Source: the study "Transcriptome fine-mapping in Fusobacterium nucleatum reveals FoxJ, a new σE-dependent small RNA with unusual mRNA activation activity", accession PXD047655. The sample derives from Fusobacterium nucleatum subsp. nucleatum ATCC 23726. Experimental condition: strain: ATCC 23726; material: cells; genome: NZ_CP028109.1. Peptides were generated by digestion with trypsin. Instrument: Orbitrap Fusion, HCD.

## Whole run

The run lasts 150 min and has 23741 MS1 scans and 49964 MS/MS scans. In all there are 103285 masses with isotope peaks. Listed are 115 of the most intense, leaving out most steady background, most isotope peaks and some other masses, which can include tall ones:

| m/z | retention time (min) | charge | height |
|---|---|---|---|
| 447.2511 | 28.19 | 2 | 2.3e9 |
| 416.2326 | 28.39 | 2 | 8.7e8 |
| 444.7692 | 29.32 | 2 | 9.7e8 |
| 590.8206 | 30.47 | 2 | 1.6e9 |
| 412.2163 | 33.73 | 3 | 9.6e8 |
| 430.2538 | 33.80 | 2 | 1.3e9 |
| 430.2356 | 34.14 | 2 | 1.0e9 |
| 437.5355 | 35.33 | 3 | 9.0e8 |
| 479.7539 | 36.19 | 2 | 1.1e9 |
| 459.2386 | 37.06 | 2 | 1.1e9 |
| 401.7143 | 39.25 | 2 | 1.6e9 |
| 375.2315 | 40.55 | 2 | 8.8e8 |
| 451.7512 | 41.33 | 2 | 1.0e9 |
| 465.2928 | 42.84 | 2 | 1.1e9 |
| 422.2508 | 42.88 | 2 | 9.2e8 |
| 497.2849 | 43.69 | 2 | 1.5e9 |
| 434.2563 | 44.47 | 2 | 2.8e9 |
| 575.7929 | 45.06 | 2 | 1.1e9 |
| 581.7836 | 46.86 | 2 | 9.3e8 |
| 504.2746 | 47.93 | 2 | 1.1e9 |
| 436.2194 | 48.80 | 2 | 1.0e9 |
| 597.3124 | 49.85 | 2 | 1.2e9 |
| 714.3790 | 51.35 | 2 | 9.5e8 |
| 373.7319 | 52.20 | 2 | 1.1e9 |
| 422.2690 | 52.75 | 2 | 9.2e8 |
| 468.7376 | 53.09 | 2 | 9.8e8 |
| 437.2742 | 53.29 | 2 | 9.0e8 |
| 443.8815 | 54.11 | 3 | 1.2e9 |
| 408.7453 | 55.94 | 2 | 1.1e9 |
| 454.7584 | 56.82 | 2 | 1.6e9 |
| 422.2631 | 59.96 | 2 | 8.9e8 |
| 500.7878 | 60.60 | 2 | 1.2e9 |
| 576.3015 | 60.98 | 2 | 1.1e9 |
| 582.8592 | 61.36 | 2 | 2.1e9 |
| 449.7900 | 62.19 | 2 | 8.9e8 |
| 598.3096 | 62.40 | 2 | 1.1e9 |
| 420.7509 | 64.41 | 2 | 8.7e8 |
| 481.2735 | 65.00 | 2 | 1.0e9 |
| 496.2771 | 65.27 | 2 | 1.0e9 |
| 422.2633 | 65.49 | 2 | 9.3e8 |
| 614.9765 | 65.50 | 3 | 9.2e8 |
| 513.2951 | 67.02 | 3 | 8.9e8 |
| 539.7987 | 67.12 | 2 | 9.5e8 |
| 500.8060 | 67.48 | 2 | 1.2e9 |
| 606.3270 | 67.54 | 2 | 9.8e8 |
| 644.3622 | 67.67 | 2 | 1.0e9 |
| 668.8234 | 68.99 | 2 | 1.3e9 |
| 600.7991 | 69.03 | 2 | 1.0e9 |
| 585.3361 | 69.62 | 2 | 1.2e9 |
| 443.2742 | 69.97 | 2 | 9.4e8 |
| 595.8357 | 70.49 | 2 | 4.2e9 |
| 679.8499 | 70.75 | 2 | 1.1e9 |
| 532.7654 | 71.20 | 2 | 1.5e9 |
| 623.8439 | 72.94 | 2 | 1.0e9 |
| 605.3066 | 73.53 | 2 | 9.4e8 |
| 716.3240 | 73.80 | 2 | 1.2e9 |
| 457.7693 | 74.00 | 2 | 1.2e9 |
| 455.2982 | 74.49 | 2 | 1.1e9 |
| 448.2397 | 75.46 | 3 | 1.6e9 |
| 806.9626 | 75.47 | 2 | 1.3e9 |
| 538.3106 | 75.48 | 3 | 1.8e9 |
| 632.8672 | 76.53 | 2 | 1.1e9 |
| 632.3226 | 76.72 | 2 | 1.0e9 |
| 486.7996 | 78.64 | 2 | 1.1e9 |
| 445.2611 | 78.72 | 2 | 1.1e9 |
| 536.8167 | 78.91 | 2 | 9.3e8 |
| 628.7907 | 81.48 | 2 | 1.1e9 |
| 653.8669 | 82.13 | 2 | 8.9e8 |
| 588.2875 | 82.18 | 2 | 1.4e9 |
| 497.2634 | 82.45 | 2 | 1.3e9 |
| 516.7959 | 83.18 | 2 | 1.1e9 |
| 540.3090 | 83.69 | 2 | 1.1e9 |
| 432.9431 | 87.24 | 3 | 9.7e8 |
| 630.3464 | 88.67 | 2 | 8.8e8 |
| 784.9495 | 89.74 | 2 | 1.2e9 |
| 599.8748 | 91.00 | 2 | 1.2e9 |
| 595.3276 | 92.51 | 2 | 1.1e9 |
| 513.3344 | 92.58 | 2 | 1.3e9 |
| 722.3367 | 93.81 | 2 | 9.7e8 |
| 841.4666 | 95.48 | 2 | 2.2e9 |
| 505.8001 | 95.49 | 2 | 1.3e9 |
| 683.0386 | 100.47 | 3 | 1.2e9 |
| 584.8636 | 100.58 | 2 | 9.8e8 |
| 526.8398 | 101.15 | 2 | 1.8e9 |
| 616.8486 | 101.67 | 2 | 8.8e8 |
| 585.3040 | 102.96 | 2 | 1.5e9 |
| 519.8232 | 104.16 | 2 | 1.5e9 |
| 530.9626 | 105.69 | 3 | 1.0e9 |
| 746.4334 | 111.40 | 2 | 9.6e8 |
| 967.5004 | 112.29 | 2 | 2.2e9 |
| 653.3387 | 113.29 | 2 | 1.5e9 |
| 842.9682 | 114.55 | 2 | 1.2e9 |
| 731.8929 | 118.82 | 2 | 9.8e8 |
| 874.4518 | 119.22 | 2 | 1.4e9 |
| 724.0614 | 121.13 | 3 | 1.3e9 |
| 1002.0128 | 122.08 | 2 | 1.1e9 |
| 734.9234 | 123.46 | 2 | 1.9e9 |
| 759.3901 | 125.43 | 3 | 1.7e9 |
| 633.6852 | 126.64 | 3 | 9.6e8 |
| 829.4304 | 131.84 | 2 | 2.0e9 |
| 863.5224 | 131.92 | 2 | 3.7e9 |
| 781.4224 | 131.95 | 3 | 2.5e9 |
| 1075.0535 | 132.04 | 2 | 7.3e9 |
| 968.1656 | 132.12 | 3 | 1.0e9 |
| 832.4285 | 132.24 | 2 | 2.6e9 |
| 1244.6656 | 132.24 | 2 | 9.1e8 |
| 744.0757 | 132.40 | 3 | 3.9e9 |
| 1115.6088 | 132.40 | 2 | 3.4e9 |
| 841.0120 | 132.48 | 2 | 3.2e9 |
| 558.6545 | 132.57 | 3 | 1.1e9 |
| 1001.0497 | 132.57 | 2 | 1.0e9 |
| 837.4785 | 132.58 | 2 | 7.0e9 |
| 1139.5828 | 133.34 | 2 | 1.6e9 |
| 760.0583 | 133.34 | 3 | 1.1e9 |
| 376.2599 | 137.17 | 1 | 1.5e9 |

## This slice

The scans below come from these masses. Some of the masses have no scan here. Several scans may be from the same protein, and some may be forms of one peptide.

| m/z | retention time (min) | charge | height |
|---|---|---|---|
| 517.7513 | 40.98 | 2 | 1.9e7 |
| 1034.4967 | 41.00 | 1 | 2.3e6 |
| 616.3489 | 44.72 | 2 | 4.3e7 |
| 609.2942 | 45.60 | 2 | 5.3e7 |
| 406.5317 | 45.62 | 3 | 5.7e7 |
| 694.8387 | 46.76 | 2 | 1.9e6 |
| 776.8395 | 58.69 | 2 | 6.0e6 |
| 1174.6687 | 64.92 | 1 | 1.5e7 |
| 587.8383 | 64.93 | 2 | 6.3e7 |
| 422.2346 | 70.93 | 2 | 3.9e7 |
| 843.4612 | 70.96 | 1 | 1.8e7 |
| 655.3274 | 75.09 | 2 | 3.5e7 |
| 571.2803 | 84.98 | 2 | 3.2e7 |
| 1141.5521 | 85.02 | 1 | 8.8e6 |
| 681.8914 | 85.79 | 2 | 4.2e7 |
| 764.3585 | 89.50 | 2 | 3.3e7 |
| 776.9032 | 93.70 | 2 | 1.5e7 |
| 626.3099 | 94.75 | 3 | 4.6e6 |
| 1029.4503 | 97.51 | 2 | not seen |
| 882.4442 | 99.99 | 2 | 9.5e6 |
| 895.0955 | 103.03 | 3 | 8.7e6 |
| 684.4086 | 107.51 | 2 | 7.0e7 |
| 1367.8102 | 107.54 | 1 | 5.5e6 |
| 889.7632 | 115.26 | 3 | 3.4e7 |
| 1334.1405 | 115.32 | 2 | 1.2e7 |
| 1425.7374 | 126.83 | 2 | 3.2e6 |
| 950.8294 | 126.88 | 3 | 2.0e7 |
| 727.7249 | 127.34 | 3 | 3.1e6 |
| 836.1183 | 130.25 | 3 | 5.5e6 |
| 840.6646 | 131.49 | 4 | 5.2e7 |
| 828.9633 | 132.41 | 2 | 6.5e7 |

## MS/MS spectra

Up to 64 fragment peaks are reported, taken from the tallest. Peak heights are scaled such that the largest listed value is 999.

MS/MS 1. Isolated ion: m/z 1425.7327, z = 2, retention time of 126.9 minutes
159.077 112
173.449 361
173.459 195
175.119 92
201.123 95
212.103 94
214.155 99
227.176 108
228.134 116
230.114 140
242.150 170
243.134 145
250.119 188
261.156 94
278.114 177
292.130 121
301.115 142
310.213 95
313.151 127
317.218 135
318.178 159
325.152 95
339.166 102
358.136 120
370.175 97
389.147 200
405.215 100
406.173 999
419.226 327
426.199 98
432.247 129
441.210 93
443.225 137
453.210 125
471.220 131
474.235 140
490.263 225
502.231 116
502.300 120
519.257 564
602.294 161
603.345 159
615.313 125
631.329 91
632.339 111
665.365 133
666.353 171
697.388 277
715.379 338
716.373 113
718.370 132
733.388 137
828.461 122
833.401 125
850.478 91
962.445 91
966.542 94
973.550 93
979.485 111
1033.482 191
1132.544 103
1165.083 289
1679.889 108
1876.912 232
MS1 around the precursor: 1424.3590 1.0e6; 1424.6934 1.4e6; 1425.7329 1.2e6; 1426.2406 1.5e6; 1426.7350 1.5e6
Peak labels: 261.156: y2+, 318.178: y3+, 419.226: y4+, 490.263: y5+, 603.345: y6+, 718.370: y7+, 833.401: y8+, 962.445: y9+, 1033.482: y10+, 1132.544: y11+, 1876.912: y18+, 278.114: b2+, 406.173: b3+, 519.257: b4+, 632.339: b5+, 733.388: b6+, 389.147: b3-NH3+, 502.231: b4-NH3+, 615.313: b5-NH3+, 715.379: b6-H2O+, 828.461: b7-H2O+, 250.119: a2+, 159.077: int. TG, 212.103: int. ATG-H2O, 214.155: int. QL-CO, 227.176: int. LL, 230.114: int. ATG, 242.150: int. QL, 292.130: int. YQ, 405.215: int. YQL, 631.329: int. PMIFAA
Best candidate: NYQLLTLKPMIFAANVAEDDLATGNK
How sure: highly likely, 90%

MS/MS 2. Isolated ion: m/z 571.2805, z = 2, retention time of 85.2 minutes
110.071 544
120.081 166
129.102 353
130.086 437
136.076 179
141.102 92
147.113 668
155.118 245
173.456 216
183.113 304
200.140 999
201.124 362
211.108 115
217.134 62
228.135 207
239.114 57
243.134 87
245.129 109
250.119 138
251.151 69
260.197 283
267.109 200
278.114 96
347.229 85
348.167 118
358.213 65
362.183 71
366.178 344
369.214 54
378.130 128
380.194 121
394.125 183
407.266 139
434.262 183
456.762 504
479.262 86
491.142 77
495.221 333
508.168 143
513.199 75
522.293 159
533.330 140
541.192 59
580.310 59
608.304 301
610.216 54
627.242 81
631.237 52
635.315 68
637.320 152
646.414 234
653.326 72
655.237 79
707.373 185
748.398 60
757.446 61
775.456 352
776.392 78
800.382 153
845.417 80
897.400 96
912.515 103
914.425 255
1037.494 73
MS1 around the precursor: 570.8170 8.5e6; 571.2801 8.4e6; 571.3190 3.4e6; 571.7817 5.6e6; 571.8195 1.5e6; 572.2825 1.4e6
Peak labels: 147.113: y1+, 260.197: y2+, 407.266: y3+, 522.293: y4+, 637.320: y5+, 800.382: y6+, 914.425: y7+, 228.135: b2+, 129.102: y1-H2O+, 130.086: y1-NH3+, 897.400: y7-NH3+, 211.108: b2-NH3+, 200.140: a2+, 378.130: int. DDF, 394.125: int. YDD, 508.168: int. NYDD, 541.192: int. YDDF, 120.081: Imm-F, 136.076: Imm-Y
Best candidate: NLNYDDFIK
How sure: almost certain, 99%
Likely interfering peptide: DLHELVSSIK (2+, m/z 570.82): 347.229: y3+, 366.178: b3+, 434.262: y4+, 495.221: b4+, 533.330: y5+, 608.304: b5+, 646.414: y6+, 707.373: b6+, 775.456: y7+, 912.515: y8+

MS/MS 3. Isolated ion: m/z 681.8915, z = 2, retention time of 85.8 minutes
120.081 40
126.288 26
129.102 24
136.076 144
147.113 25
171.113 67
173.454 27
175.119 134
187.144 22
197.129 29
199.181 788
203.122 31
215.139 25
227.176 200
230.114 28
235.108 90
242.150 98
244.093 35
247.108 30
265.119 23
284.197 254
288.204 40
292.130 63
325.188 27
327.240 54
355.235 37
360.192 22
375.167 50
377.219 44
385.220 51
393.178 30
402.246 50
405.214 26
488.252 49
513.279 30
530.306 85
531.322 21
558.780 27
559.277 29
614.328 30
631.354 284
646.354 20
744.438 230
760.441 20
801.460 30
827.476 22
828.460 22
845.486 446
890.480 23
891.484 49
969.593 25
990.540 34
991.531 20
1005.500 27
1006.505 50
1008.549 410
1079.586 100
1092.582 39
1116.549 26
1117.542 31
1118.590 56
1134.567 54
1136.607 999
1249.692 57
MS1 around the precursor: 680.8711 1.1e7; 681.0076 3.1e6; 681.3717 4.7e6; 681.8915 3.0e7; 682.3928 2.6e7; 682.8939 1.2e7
Peak labels: 175.119: y1+, 288.204: y2+, 402.246: y3+, 530.306: y4+, 631.354: y5+, 744.438: y6+, 845.486: y7+, 1008.549: y8+, 1079.586: y9+, 1136.607: y10+, 1249.692: y11+, 227.176: b2+, 284.197: b3+, 355.235: b4+, 385.220: y3-NH3+, 513.279: y4-NH3+, 614.328: y5-NH3+, 827.476: y7-H2O+, 828.460: y7-NH3+, 990.540: y8-H2O+, 991.531: y8-NH3+, 1118.590: y10-H2O+, 199.181: a2+, 327.240: a4+, 171.113: int. IG, 187.144: int. TL-CO, 197.129: int. TL-H2O, 215.139: int. TL, 230.114: int. TQ, 235.108: int. AY, 242.150: int. IGA, 247.108: int. YT-H2O, 265.119: int. YT, 292.130: int. GAY, 393.178: int. GAYT, 405.214: int. IGAY, 136.076: Imm-Y
Best candidate: IIGAYTLTQNLR
How sure: almost certain, 99%

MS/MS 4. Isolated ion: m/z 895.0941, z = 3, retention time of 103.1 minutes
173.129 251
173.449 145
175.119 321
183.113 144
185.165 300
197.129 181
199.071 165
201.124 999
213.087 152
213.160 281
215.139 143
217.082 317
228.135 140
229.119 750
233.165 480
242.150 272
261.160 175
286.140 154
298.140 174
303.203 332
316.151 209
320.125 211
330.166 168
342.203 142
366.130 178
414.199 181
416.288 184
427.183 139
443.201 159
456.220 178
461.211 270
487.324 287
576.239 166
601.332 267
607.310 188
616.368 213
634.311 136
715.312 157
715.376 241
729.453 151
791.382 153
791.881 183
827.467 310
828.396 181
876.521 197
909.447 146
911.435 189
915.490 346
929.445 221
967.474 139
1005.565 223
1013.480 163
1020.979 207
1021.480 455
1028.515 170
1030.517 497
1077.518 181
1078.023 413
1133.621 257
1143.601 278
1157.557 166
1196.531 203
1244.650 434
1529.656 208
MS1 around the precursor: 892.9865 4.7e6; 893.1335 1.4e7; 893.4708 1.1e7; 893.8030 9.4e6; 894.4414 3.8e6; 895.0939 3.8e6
Peak labels: 303.203: y3+, 416.288: y4+, 487.324: y5+, 616.368: y6+, 729.453: y7+, 876.521: y8+, 1005.565: y9+, 1133.621: y10+, 229.119: b2+, 316.151: b3+, 298.140: b3-H2O+, 427.183: b4-H2O+, 201.124: a2+, 242.150: int. ALG, 330.166: int. SEL
Best candidate: VESELQEM[Oxidation]DEESKQEFLEALGVK
How sure: highly likely, 90%

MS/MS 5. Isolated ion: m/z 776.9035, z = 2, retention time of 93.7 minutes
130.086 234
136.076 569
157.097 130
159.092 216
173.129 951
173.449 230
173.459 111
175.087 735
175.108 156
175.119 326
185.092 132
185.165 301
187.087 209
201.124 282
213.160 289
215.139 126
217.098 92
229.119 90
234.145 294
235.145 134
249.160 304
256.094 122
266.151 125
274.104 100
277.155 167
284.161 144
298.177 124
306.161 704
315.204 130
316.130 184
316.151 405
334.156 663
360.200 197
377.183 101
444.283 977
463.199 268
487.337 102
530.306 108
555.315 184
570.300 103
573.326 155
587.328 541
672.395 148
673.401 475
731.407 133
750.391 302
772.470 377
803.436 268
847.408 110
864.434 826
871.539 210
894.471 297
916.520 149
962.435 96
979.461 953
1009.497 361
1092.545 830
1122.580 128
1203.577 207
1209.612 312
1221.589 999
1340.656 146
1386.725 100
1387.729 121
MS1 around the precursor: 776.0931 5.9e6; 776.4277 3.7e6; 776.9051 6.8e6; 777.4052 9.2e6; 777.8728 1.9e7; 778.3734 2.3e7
Peak labels: 234.145: y2+, 444.283: y4+, 573.326: y5+, 672.395: y6+, 803.436: y7+, 916.520: y8+, 201.124: b2+, 316.151: b3+, 130.086: y1-NH3+, 555.315: y5-H2O+, 173.129: a2+, 256.094: int. DAS-H2O, 274.104: int. DAS, 298.177: int. PLS, 136.076: Imm-Y
Best candidate: SIDASYIMVEPLSK
How sure: almost certain, 99%
Likely interfering peptide: FWEIDNYGGIGQR (2+, m/z 777.87): 175.119: y1+, 334.156: b2+, 360.200: y3+, 463.199: b3+, 530.306: y5+, 587.328: y6+, 750.391: y7+, 864.434: y8+, 979.461: y9+, 1092.545: y10+, 1221.589: y11+

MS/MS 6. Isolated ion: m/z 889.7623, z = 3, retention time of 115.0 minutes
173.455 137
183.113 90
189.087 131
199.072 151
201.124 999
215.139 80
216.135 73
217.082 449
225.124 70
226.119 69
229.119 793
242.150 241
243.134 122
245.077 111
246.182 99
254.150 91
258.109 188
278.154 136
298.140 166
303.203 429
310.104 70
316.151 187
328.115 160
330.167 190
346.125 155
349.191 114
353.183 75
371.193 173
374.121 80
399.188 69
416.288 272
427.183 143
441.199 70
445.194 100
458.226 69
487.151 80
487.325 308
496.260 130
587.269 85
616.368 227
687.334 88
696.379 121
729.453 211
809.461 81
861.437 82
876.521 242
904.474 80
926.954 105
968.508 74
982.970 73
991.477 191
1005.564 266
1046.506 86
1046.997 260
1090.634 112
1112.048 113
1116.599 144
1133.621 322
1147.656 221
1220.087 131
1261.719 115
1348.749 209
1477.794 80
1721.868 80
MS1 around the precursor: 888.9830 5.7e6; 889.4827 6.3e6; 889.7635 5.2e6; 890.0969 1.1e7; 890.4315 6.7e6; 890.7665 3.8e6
Relative to scan 4, this peptide measures about 16.00 Da lighter. Shared peaks include scan 4's y3+, y4+, y5+, y6+, y7+, y8+, y9+ and y10+.
Peak labels: 246.182: y2+, 303.203: y3+, 416.288: y4+, 487.325: y5+, 616.368: y6+, 729.453: y7+, 876.521: y8+, 1005.564: y9+, 1133.621: y10+, 1261.719: y11+, 1348.749: y12+, 1477.794: y13+, 1721.868: y15+, 861.437: y15++, 926.954: y16++, 991.477: y17++, 1112.048: y19++, 1220.087: y21++, 229.119: b2+, 316.151: b3+, 445.194: b4+, 1116.599: y10-NH3+, 982.970: y17-NH3++, 1046.506: y18-H2O++, 1046.997: y18-NH3++, 298.140: b3-H2O+, 427.183: b4-H2O+, 201.124: a2+, 189.087: int. ES-CO, 199.072: int. ES-H2O, 215.139: int. EL-CO, 216.135: int. SK, 217.082: int. ES, 225.124: int. EL-H2O, 242.150: int. LQ, 243.134: int. EL, 245.077: int. DE, 258.109: int. QE, 328.115: int. ESE-H2O, 330.167: int. SEL, 346.125: int. ESE, 353.183: int. ELQ-H2O, 371.193: int. ELQ, 374.121: int. DEE, 458.226: int. SELQ
Best candidate: VESELQEMDEESKQEFLEALGVK
How sure: almost certain, 99%

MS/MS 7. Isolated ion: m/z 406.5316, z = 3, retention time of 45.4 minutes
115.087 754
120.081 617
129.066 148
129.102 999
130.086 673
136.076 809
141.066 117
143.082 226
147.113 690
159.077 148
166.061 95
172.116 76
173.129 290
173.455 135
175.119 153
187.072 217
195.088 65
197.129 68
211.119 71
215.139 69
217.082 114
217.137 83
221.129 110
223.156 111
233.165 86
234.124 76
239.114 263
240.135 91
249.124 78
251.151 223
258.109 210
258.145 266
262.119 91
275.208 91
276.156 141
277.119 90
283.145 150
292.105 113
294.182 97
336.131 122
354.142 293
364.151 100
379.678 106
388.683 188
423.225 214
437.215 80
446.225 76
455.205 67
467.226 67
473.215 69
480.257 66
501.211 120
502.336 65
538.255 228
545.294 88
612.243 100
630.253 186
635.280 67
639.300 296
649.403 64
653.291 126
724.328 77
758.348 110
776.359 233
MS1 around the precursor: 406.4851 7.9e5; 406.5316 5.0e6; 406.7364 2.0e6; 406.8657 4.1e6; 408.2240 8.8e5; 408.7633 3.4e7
Peak labels: 147.113: y1+, 276.156: y2+, 423.225: y3+, 538.255: y4+, 639.300: y5+, 776.359: y6+, 388.683: y6++, 143.082: b2+, 129.102: y1-H2O+, 130.086: y1-NH3+, 258.145: y2-H2O+, 758.348: y6-H2O+, 379.678: y6-H2O++, 115.087: a2+, 258.109: int. AGE, 336.131: int. HTD-H2O, 354.142: int. HTD, 364.151: int. TDF, 437.215: int. GEIH, 467.226: int. IHTD, 501.211: int. HTDF, 120.081: Imm-F
Best candidate: AAGEIHTDFEK
How sure: almost certain, 99%

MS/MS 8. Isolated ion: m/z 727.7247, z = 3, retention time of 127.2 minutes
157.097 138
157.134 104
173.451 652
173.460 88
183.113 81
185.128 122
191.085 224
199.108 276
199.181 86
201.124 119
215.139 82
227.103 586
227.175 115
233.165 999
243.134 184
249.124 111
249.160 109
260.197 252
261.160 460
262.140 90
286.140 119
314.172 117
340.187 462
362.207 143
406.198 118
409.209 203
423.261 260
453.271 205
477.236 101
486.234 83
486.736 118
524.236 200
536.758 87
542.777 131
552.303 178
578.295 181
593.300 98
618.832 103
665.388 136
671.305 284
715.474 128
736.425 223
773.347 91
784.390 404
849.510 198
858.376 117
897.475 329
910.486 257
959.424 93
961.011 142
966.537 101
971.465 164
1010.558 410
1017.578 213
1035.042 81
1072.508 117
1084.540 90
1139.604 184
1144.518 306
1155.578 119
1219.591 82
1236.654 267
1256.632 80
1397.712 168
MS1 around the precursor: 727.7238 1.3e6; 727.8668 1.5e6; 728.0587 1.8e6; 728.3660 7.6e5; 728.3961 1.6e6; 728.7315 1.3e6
Peak labels: 260.197: y2+, 423.261: y3+, 552.303: y4+, 665.388: y5+, 736.425: y6+, 849.510: y7+, 910.486: y15++, 961.011: y16++, 261.160: b2+, 362.207: b3+, 233.165: a2+, 286.140: int. TPS, 314.172: int. ALE, 406.198: int. LEY, 477.236: int. ALEY
Best candidate: IFTPSSREDWLLALEYIK
How sure: almost certain, 99%

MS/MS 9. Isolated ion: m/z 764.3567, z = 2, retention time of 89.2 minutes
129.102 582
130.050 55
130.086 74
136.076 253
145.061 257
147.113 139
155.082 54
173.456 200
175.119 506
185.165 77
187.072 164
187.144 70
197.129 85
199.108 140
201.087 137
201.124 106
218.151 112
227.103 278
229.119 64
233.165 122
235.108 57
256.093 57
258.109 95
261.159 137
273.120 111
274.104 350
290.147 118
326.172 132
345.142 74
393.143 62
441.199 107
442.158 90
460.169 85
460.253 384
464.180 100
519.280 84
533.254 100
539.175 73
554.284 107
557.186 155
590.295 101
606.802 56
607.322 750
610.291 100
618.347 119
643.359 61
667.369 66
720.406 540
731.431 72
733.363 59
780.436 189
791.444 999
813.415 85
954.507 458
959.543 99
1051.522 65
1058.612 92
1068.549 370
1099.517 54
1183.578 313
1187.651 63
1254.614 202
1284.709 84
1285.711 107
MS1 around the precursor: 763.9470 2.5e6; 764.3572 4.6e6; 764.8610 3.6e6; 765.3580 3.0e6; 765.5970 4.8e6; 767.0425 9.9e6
Peak labels: 175.119: y1+, 290.147: y2+, 460.253: y4+, 607.322: y5+, 720.406: y6+, 791.444: y7+, 954.507: y8+, 1068.549: y9+, 1183.578: y10+, 1254.614: y11+, 145.061: b2+, 274.104: b3+, 345.142: b4+, 460.169: b5+, 273.120: y2-NH3+, 590.295: y5-NH3+, 1051.522: y9-NH3+, 256.093: b3-H2O+, 442.158: b5-H2O+, 557.186: b6-NH3+, 187.072: int. GE, 201.087: int. EA, 201.124: int. ID-CO, 229.119: int. ID, 233.165: int. IF-CO, 235.108: int. YA, 258.109: int. GEA, 261.159: int. IF, 393.143: int. DNY, 464.180: int. ADNY, 136.076: Imm-Y
Best candidate: SGEADNYAIFGIDR
How sure: almost certain, 99%

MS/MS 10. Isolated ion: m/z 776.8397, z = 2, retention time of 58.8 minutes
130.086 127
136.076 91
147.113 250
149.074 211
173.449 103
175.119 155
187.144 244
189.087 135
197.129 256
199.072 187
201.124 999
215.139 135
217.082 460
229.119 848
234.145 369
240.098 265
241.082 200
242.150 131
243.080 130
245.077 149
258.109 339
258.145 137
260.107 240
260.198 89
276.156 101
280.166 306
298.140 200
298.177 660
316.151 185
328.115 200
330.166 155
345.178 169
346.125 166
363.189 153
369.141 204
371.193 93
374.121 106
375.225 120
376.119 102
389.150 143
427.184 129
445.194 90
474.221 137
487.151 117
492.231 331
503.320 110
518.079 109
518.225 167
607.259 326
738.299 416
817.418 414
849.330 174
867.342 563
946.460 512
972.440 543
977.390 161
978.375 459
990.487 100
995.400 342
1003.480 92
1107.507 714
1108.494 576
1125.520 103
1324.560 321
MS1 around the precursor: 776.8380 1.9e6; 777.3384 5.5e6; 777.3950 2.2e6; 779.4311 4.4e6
Against scan 6, this peptide measures about 1114.60 Da lighter. The peaks in common include scan 6's b2+, b3+ and b4+. Shifted by that mass: scan 6's y11+ to 147.113 (y1+ here), y12+ to 234.145 (y2+ here), y13+ to 363.189 (y3+ here), y15+ to 607.259 (y5+ here).
Peak labels: 147.113: y1+, 234.145: y2+, 363.189: y3+, 492.231: y4+, 607.259: y5+, 738.299: y6+, 867.342: y7+, 995.400: y8+, 1108.494: y9+, 1324.560: y11+, 229.119: b2+, 316.151: b3+, 445.194: b4+, 130.086: y1-NH3+, 345.178: y3-H2O+, 474.221: y4-H2O+, 849.330: y7-H2O+, 977.390: y8-H2O+, 978.375: y8-NH3+, 298.140: b3-H2O+, 427.184: b4-H2O+, 201.124: a2+, 189.087: int. ES-CO, 199.072: int. ES-H2O, 217.082: int. ES, 240.098: int. QE-H2O, 242.150: int. LQ, 245.077: int. DE, 258.109: int. QE, 328.115: int. ESE-H2O, 330.166: int. SEL, 346.125: int. ESE, 371.193: int. ELQ, 374.121: int. DEE, 376.119: int. EMD, 389.150: int. QEM
Best candidate: VESELQEMDEESK
How sure: almost certain, 99%

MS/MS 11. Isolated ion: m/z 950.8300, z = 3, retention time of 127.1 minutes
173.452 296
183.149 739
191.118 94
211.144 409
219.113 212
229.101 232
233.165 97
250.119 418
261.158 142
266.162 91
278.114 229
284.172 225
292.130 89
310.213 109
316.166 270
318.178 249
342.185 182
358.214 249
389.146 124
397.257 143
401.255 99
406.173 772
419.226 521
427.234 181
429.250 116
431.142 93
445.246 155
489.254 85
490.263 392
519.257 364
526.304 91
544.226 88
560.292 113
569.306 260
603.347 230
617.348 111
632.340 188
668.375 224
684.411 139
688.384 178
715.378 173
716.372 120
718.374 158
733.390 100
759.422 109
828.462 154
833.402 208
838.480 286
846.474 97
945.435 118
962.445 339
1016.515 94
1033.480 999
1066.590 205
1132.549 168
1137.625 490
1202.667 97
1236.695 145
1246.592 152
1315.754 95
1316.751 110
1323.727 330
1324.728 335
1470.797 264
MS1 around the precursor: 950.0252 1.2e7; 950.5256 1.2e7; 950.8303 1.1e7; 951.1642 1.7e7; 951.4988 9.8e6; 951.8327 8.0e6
Same neutral mass as scan 1, in a different charge state and at about the same time. The peaks in common include that scan's y4+, y5+, y6+, y7+, y8+, y9+, y10+ and y11+.
Peak labels: 261.158: y2+, 318.178: y3+, 419.226: y4+, 490.263: y5+, 603.347: y6+, 718.374: y7+, 833.402: y8+, 962.445: y9+, 1033.480: y10+, 1132.549: y11+, 1246.592: y12+, 278.114: b2+, 406.173: b3+, 519.257: b4+, 632.340: b5+, 733.390: b6+, 846.474: b7+, 1202.667: b10+, 1315.754: b11+, 389.146: b3-NH3+, 715.378: b6-H2O+, 828.462: b7-H2O+, 250.119: a2+, 191.118: int. FA-CO, 219.113: int. FA, 229.101: int. PM, 292.130: int. YQ, 342.185: int. PMI, 431.142: int. AEDD, 489.254: int. PMIF, 560.292: int. PMIFA, 1316.751: b11+ isotope
Best candidate: NYQLLTLKPMIFAANVAEDDLATGNK
How sure: almost certain, 99%

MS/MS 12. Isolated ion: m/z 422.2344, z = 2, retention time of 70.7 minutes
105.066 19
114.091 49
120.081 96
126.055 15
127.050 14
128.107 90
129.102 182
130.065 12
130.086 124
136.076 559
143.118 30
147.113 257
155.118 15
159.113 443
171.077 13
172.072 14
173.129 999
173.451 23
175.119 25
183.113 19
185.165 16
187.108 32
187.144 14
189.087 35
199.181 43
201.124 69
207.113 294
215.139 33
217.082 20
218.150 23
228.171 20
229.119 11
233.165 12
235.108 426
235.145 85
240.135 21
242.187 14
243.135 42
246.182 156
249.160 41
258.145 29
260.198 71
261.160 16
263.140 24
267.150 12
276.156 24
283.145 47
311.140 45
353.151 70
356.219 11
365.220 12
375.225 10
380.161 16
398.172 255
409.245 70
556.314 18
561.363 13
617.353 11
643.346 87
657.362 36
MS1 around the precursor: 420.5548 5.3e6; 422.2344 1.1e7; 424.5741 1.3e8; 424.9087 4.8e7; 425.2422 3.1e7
Peak labels: 147.113: y1+, 246.182: y2+, 409.245: y3+, 556.314: y4+, 643.346: y5+, 201.124: b2+, 129.102: y1-H2O+, 130.086: y1-NH3+, 228.171: y2-H2O+, 183.113: b2-H2O+, 173.129: a2+, 207.113: int. SF-CO, 235.108: int. SF, 235.145: int. YV-CO, 263.140: int. YV, 283.145: int. FY-CO, 311.140: int. FY, 380.161: int. SFY-H2O, 398.172: int. SFY, 120.081: Imm-F, 136.076: Imm-Y
Best candidate: SISFYVK
How sure: highly likely, 95%

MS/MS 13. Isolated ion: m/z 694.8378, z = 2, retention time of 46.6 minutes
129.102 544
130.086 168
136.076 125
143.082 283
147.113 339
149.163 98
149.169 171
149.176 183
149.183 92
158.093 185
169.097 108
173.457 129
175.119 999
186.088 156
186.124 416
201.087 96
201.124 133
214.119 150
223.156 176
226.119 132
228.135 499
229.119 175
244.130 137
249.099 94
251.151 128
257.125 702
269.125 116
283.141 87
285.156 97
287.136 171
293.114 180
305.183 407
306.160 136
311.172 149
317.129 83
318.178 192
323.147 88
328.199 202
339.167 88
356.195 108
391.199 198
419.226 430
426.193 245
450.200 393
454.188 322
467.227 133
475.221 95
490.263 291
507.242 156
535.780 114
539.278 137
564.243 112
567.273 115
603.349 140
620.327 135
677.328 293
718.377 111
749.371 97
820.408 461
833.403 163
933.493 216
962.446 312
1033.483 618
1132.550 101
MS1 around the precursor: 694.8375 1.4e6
Relative to scan 1, this peptide measures about 1461.79 Da lighter. Shared peaks include that scan's y4+, y5+, y6+, y7+, y8+, y9+, y10+ and y11+.
Peak labels: 147.113: y1+, 318.178: y3+, 419.226: y4+, 490.263: y5+, 603.349: y6+, 718.377: y7+, 833.403: y8+, 962.446: y9+, 1033.483: y10+, 1132.550: y11+, 143.082: b2+, 257.125: b3+, 356.195: b4+, 129.102: y1-H2O+, 130.086: y1-NH3+, 244.130: y2-NH3+, 339.167: b4-NH3+, 328.199: a4+, 285.156: int. ANV
Best candidate: AANVAEDDLATGNK
How sure: almost certain, 99%

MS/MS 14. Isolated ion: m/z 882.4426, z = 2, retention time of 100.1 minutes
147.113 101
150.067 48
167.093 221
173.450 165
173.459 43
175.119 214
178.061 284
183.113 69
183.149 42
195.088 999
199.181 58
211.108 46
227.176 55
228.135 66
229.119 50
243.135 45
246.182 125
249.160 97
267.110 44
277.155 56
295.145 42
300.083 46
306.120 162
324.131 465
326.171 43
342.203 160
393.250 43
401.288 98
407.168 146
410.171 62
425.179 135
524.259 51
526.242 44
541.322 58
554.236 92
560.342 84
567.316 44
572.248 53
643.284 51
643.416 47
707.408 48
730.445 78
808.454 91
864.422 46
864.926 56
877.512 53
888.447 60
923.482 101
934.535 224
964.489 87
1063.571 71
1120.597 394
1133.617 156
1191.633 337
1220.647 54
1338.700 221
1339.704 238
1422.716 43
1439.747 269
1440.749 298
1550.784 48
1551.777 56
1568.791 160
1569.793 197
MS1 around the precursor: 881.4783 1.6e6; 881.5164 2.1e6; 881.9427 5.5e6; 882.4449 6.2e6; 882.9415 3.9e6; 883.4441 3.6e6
Peak labels: 147.113: y1+, 246.182: y2+, 560.342: y5+, 707.408: y6+, 808.454: y7+, 923.482: y8+, 1133.617: y10+, 567.316: y10++, 1220.647: y11+, 1422.716: y13+, 228.135: b2+, 211.108: b2-NH3+
Best candidate: INNSDSPIDTFSNIVK
How sure: highly likely, 90%
Likely interfering peptide: GHETFAGEGFSLELIR (2+, m/z 881.94): 175.119: y1+, 195.088: b2+, 324.131: b3+, 401.288: y3+, 425.179: b4+, 572.248: b5+, 643.284: b6+, 643.416: y5+, 730.445: y6+, 877.512: y7+, 934.535: y8+, 1120.597: y10+, 1191.633: y11+, 1338.700: y12+, 1439.747: y13+, 1568.791: y14+

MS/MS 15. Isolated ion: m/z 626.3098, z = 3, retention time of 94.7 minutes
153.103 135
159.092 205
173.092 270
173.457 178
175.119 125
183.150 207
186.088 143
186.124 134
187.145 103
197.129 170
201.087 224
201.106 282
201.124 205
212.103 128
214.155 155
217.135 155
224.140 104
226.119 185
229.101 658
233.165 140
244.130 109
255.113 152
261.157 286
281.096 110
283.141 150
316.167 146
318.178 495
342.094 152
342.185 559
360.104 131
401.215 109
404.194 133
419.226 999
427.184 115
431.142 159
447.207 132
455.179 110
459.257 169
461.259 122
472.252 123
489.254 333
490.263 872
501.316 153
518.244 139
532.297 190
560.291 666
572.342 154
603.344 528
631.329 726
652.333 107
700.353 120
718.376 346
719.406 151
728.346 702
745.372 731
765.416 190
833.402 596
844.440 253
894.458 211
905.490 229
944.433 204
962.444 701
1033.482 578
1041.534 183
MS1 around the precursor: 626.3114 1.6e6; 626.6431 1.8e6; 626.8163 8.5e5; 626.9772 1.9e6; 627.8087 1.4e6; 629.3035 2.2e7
Against scan 13, the neutral mass is about 488.25 Da heavier. Recurring here: that scan's y3+, y4+, y5+, y6+, y7+, y8+, y9+ and y10+. Shifted by that mass: scan 13's b2+ to 631.329 (b6+ here), b3+ to 745.372 (b7+ here), b4+ to 844.440 (b8+ here).
Peak labels: 261.157: y2+, 318.178: y3+, 419.226: y4+, 490.263: y5+, 603.344: y6+, 718.376: y7+, 833.402: y8+, 962.444: y9+, 1033.482: y10+, 229.101: b2+, 342.185: b3+, 489.254: b4+, 560.291: b5+, 631.329: b6+, 745.372: b7+, 844.440: b8+, 244.130: y2-NH3+, 401.215: y4-H2O+, 472.252: y5-H2O+, 944.433: y9-H2O+, 728.346: b7-NH3+, 201.106: a2+, 461.259: a4+, 532.297: a5+, 173.092: int. AT, 186.088: int. AN, 201.087: int. AE, 342.094: int. EDD-H2O, 360.104: int. EDD, 404.194: int. FAAN, 431.142: int. AEDD
Best candidate: PMIFAANVAEDDLATGNK
How sure: almost certain, 99%

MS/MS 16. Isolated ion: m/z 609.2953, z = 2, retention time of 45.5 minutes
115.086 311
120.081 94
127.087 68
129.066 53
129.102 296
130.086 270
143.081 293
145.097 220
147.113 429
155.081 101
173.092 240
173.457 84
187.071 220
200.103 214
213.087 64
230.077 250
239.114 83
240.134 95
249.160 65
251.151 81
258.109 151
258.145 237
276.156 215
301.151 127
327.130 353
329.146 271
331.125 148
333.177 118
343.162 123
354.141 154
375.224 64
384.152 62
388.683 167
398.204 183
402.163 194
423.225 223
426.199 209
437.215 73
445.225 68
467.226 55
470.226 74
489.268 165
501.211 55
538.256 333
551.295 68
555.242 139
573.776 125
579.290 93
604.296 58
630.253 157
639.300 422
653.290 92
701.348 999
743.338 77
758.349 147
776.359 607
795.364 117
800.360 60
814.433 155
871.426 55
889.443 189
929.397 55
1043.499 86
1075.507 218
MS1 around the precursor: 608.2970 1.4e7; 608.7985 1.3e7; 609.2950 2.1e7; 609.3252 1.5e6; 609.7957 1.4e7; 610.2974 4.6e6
The same neutral mass as scan 7, in a different charge state and at about the same time. Recurring here: scan 7's b2+, y1+, y2+, y3+, y4+, y5+, y6+ and y6++.
Peak labels: 147.113: y1+, 276.156: y2+, 423.225: y3+, 538.256: y4+, 639.300: y5+, 776.359: y6+, 388.683: y6++, 889.443: y7+, 445.225: y7++, 1075.507: y9+, 573.776: y10++, 143.081: b2+, 200.103: b3+, 329.146: b4+, 579.290: b6+, 795.364: b8+, 129.102: y1-H2O+, 130.086: y1-NH3+, 258.145: y2-H2O+, 758.349: y6-H2O+, 871.426: y7-H2O+, 115.086: a2+, 301.151: a4+, 551.295: a6+, 129.066: int. AG, 187.071: int. GE, 239.114: int. HT, 251.151: int. IH, 258.109: int. AGE, 354.141: int. HTD, 437.215: int. GEIH, 467.226: int. IHTD, 501.211: int. HTDF, 120.081: Imm-F
Best candidate: AAGEIHTDFEK
How sure: almost certain, 99%

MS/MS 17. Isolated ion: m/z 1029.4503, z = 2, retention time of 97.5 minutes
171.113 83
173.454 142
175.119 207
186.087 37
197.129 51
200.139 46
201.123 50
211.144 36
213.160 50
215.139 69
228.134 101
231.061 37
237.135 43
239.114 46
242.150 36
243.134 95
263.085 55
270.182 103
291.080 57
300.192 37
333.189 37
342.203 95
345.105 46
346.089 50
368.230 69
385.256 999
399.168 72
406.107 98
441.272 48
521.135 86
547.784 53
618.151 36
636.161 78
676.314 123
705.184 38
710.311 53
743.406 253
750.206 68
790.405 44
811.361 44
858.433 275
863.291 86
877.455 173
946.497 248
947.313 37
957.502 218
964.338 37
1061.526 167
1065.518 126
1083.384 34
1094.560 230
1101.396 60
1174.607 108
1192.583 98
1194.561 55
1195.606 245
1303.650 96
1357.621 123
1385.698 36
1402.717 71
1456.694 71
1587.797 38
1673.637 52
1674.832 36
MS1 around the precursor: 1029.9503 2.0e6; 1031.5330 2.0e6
Peak labels: 175.119: y1+, 385.256: y3+, 743.406: y7+, 858.433: y8+, 957.502: y9+, 1094.560: y10+, 547.784: y10++, 1195.606: y11+, 291.080: b2+, 406.107: b3+, 521.135: b4+, 636.161: b5+, 750.206: b6+, 863.291: b7+, 964.338: b8+, 1101.396: b9+, 1673.637: b15+, 368.230: y3-NH3+, 618.151: b5-H2O+, 947.313: b8-NH3+, 1083.384: b9-H2O+, 263.085: a2+, 197.129: int. IT-H2O, 200.139: int. NI-CO, 211.144: int. PL, 215.139: int. IT, 228.134: int. NI, 231.061: int. DD, 237.135: int. HV, 239.114: int. TH, 345.105: int. DDN, 346.089: int. DDD
Best candidate: C[Pyro-carbamidomethyl]FDDDNITHVDGSVDPLR
How sure: more likely than not, 75%

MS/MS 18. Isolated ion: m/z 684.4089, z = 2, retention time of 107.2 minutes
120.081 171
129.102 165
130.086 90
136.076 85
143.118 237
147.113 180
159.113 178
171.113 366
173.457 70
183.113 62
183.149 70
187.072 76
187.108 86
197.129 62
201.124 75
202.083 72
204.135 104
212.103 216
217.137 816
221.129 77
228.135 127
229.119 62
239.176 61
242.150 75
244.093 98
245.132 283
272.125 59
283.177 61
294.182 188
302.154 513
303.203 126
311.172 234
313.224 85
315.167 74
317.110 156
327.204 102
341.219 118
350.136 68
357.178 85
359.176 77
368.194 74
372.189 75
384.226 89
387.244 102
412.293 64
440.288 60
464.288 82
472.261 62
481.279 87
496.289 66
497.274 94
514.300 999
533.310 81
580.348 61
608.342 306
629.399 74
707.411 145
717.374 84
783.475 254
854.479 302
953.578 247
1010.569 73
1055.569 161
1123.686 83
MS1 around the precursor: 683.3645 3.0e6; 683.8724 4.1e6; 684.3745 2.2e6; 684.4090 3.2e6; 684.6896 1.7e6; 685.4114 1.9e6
Peak labels: 147.113: y1+, 204.135: y2+, 303.203: y3+, 514.300: y5+, 783.475: y8+, 953.578: y10+, 1123.686: y12+, 245.132: b2+, 302.154: b3+, 472.261: b5+, 129.102: y1-H2O+, 130.086: y1-NH3+, 187.108: y2-NH3+, 497.274: y5-NH3+, 217.137: a2+, 143.118: int. IG-CO, 171.113: int. IG, 212.103: int. PN, 228.135: int. GIG, 311.172: int. PNV, 327.204: int. GIVG, 341.219: int. IGIG, 368.194: int. PNVG
Best candidate: MIGIGIVGLPNVGK
How sure: almost certain, 99%

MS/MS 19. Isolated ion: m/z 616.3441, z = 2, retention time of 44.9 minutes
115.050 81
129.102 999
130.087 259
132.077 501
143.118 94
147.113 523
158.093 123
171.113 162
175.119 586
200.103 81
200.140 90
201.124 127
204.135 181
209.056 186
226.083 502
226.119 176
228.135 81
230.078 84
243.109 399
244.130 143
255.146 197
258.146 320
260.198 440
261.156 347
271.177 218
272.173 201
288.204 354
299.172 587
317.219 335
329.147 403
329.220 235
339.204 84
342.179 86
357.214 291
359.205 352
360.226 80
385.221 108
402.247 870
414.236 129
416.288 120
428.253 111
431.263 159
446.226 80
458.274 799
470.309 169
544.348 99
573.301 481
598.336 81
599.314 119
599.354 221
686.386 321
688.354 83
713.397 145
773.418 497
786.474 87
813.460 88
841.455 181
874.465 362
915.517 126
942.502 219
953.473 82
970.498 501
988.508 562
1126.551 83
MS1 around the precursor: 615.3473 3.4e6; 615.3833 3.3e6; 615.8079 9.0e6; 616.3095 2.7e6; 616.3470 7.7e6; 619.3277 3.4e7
Peak labels: 147.113: y1+, 261.156: y2+, 360.226: y3+, 431.263: y4+, 544.348: y5+, 329.220: y6++, 786.474: y7+, 915.517: y8+, 446.226: b4+, 688.354: b6+, 129.102: y1-H2O+, 130.087: y1-NH3+, 244.130: y2-NH3+, 414.236: y4-NH3+, 299.172: b3-H2O+
Best candidate: STKEEIIAVNK
How sure: highly likely, 90%
Likely interfering peptide: NQNTSLDVSPR (2+, m/z 615.81): 175.119: y1+, 243.109: b2+, 272.173: y2+, 359.205: y3+, 458.274: y4+, 573.301: y5+, 686.386: y6+, 773.418: y7+, 874.465: y8+, 988.508: y9+

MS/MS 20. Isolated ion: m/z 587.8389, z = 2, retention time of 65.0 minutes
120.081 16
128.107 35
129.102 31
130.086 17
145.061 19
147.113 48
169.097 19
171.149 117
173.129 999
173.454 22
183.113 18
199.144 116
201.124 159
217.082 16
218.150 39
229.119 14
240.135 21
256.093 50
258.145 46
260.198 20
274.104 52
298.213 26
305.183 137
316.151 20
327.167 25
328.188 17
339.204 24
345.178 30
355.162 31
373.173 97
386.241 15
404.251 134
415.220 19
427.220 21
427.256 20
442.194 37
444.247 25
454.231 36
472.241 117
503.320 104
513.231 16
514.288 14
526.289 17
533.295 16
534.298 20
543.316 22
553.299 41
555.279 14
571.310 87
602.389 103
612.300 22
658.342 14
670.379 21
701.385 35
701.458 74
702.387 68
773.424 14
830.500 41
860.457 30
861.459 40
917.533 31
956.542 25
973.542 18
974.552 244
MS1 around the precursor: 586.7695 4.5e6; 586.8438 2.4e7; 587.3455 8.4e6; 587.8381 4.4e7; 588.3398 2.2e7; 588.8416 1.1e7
Peak labels: 147.113: y1+, 218.150: y2+, 305.183: y3+, 404.251: y4+, 503.320: y5+, 602.389: y6+, 701.458: y7+, 830.500: y8+, 917.533: y9+, 974.552: y10+, 201.124: b2+, 258.145: b3+, 345.178: b4+, 129.102: y1-H2O+, 130.086: y1-NH3+, 386.241: y4-H2O+, 956.542: y10-H2O+, 183.113: b2-H2O+, 240.135: b3-H2O+, 327.167: b4-H2O+, 555.279: b6-H2O+, 173.129: a2+, 145.061: int. GS, 171.149: int. VV-CO, 199.144: int. VV, 217.082: int. SE, 229.119: int. EV, 256.093: int. GSE-H2O, 274.104: int. GSE, 298.213: int. VVV, 316.151: int. SEV, 328.188: int. EVV, 373.173: int. GSEV, 415.220: int. SEVV, 427.256: int. EVVV
Best candidate: SIGSEVVVVSAK
How sure: almost certain, 99%

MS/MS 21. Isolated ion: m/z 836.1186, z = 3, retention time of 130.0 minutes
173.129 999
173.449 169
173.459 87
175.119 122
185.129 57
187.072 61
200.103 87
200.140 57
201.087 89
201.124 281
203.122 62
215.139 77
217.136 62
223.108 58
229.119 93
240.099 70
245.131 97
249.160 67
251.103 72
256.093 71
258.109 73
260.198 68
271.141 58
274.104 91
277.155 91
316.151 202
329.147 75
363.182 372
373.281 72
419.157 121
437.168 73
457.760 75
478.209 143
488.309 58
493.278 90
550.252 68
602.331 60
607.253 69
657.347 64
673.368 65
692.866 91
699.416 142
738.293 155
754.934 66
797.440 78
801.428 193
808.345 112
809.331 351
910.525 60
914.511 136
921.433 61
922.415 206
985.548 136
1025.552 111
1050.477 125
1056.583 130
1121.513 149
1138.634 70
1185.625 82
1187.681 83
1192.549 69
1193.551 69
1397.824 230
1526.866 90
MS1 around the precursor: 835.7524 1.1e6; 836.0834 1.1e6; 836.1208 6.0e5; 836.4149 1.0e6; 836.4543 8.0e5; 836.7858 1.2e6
Relative to scan 5, this peptide measures about 953.54 Da heavier. Shared peaks include that scan's b2+ and b3+. Shifted by that mass: scan 5's y2+ to 1187.681 (y10+ here), y4+ to 1397.824 (y12+ here), y5+ to 1526.866 (y13+ here).
Peak labels: 260.198: y2+, 373.281: y3+, 488.309: y4+, 1187.681: y10+, 1397.824: y12+, 699.416: y12++, 1526.866: y13+, 201.124: b2+, 316.151: b3+, 754.934: y13-H2O++, 173.129: a2+, 256.093: int. DAS-H2O, 274.104: int. DAS, 437.168: int. DASY
Best candidate: SIDASYIMVEPLSKEEILDLLK
How sure: highly likely, 90%
Likely interfering peptide: KGTPFAAQIAAEQAAQIAMENGMR (3+, m/z 835.42): 175.119: y1+, 363.182: y3+, 602.331: b6+, 673.368: b7+, 801.428: b8+, 808.345: y7+, 914.511: b9+, 921.433: y8+, 985.548: b10+, 1056.583: b11+, 1185.625: b12+

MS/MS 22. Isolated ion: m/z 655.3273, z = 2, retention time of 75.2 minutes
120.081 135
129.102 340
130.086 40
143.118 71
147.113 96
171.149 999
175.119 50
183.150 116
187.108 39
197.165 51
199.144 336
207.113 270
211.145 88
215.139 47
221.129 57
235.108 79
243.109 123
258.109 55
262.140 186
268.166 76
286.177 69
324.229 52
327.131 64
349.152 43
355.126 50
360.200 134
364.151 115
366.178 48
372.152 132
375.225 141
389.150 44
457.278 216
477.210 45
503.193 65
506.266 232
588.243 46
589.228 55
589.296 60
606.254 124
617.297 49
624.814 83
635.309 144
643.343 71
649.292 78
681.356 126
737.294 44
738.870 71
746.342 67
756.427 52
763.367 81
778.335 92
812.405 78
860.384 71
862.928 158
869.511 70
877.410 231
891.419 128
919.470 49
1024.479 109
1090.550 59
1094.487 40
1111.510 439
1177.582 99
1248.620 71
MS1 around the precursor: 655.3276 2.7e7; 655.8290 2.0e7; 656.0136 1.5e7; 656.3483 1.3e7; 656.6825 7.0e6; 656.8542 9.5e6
Peak labels: 147.113: y1+, 262.140: y2+, 375.225: y3+, 506.266: y4+, 635.309: y5+, 763.367: y6+, 877.410: y7+, 1024.479: y8+, 1111.510: y9+, 199.144: b2+, 286.177: b3+, 129.102: y1-H2O+, 130.086: y1-NH3+, 617.297: y5-H2O+, 746.342: y6-NH3+, 860.384: y7-NH3+, 1094.487: y9-NH3+, 268.166: b3-H2O+, 171.149: a2+, 187.108: int. VS, 207.113: int. SF-CO, 235.108: int. SF, 243.109: int. NQ, 258.109: int. QE, 349.152: int. SFN, 372.152: int. NQE, 389.150: int. QEM, 477.210: int. SFNQ, 503.193: int. NQEM, 120.081: Imm-F
Best candidate: VVSFNQEMLDK
How sure: more likely than not, 70%
Alternative assignments: VVSFNQEMIDK (less likely, 25%)
The I/L forms fit the peaks equally well.
Likely interfering peptide: NDPILIGEPGVGK (2+, m/z 654.86): 327.131: b3+, 457.278: y5+, 643.343: y7+, 756.427: y8+, 869.511: y9+

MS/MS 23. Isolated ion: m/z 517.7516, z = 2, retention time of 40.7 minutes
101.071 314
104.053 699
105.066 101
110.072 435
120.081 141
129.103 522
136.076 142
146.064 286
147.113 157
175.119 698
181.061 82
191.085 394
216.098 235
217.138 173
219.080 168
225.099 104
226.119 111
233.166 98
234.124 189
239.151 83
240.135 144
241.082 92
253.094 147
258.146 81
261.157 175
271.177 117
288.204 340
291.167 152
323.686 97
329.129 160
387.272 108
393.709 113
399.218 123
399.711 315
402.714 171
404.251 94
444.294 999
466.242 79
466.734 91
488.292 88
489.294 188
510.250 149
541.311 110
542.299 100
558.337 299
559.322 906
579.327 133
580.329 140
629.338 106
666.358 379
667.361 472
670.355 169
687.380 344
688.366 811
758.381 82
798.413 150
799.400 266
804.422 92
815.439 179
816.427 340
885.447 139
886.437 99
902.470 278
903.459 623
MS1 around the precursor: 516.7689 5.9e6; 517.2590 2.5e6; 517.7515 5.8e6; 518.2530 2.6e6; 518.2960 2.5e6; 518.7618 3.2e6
Peak labels: 175.119: y1+, 288.204: y2+, 387.272: y3+, 444.294: y4+, 559.322: y5+, 688.366: y6+, 816.427: y7+, 903.459: y8+, 219.080: b2+, 271.177: y2-NH3+, 542.299: y5-NH3+, 670.355: y6-H2O+, 798.413: y7-H2O+, 799.400: y7-NH3+, 399.711: y7-H2O++, 885.447: y8-H2O+, 886.437: y8-NH3+, 329.129: b3-H2O+, 191.085: a2+, 216.098: int. SQ, 101.071: Imm-Q, 104.053: Imm-M
Best candidate: MSQEN[Deamidated]GVLR
How sure: almost certain, 99%

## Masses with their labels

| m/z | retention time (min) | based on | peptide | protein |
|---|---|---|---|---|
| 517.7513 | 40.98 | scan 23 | MSQEN[Deamidated]GVLR | ychF |
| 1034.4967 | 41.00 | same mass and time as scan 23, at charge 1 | MSQEN[Deamidated]GVLR | ychF |
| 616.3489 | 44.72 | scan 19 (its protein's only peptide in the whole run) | STKEEIIAVNK | Septum formation initiator (D5RCD8) (rests on one peptide) |
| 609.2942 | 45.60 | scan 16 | AAGEIHTDFEK | ychF |
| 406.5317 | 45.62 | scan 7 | AAGEIHTDFEK | ychF |
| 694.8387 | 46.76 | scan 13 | AANVAEDDLATGNK | ychF |
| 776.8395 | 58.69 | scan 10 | VESELQEMDEESK | ychF |
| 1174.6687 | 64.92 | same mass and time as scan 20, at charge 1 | SIGSEVVVVSAK | ychF |
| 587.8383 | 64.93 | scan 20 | SIGSEVVVVSAK | ychF |
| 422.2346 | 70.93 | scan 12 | SISFYVK | PH domain-containing protein (D5RA18) |
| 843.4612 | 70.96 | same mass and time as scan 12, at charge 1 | SISFYVK | PH domain-containing protein (D5RA18) |
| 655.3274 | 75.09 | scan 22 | VVSFNQEMLDK (I or L uncertain) | PH domain-containing protein (D5RA18) |
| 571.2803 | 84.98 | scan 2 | NLNYDDFIK | PH domain-containing protein (D5RA18) |
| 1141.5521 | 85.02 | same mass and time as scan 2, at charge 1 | NLNYDDFIK | PH domain-containing protein (D5RA18) |
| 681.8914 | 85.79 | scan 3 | IIGAYTLTQNLR | PH domain-containing protein (D5RA18) |
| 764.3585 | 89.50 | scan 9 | SGEADNYAIFGIDR | PH domain-containing protein (D5RA18) |
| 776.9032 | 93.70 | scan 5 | SIDASYIMVEPLSK | PH domain-containing protein (D5RA18) |
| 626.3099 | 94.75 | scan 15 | PMIFAANVAEDDLATGNK | ychF |
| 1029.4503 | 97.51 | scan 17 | C[Pyro-carbamidomethyl]FDDDNITHVDGSVDPLR (uncertain) | ychF, if the peptide is right |
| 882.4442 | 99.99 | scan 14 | INNSDSPIDTFSNIVK | PH domain-containing protein (D5RA18) |
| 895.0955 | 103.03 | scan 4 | VESELQEM[Oxidation]DEESKQEFLEALGVK | ychF |
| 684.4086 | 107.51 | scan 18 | MIGIGIVGLPNVGK | ychF |
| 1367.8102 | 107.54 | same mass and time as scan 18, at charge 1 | MIGIGIVGLPNVGK | ychF |
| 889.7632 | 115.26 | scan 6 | VESELQEMDEESKQEFLEALGVK | ychF |
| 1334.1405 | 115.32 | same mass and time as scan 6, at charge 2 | VESELQEMDEESKQEFLEALGVK | ychF |
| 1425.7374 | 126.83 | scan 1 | NYQLLTLKPMIFAANVAEDDLATGNK | ychF |
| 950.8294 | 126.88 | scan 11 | NYQLLTLKPMIFAANVAEDDLATGNK | ychF |
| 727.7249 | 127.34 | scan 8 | IFTPSSREDWLLALEYIK | PH domain-containing protein (D5RA18) |
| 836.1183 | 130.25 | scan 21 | SIDASYIMVEPLSKEEILDLLK | PH domain-containing protein (D5RA18) |
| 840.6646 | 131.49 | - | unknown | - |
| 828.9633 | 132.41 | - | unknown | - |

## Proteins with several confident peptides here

- Scans 1, 4, 6, 7, 10, 11, 13, 15, 16, 18, 20 and 23: 9 peptides of Ribosome-binding ATPase YchF (ychF, D5RB30). These scans cover residues 1-14, 193-218, 229-263, 305-315 and 336-344 of its 364 residues. Scan 17 may belong here too.
- Scans 2, 3, 5, 8, 9, 12, 14, 21 and 22: 9 peptides of PH domain-containing protein (HMPREF0397_0053, D5RA18). These scans cover residues 2-8, 84-101, 146-186, 209-220, 267-275 and 284-305 of its 305 residues.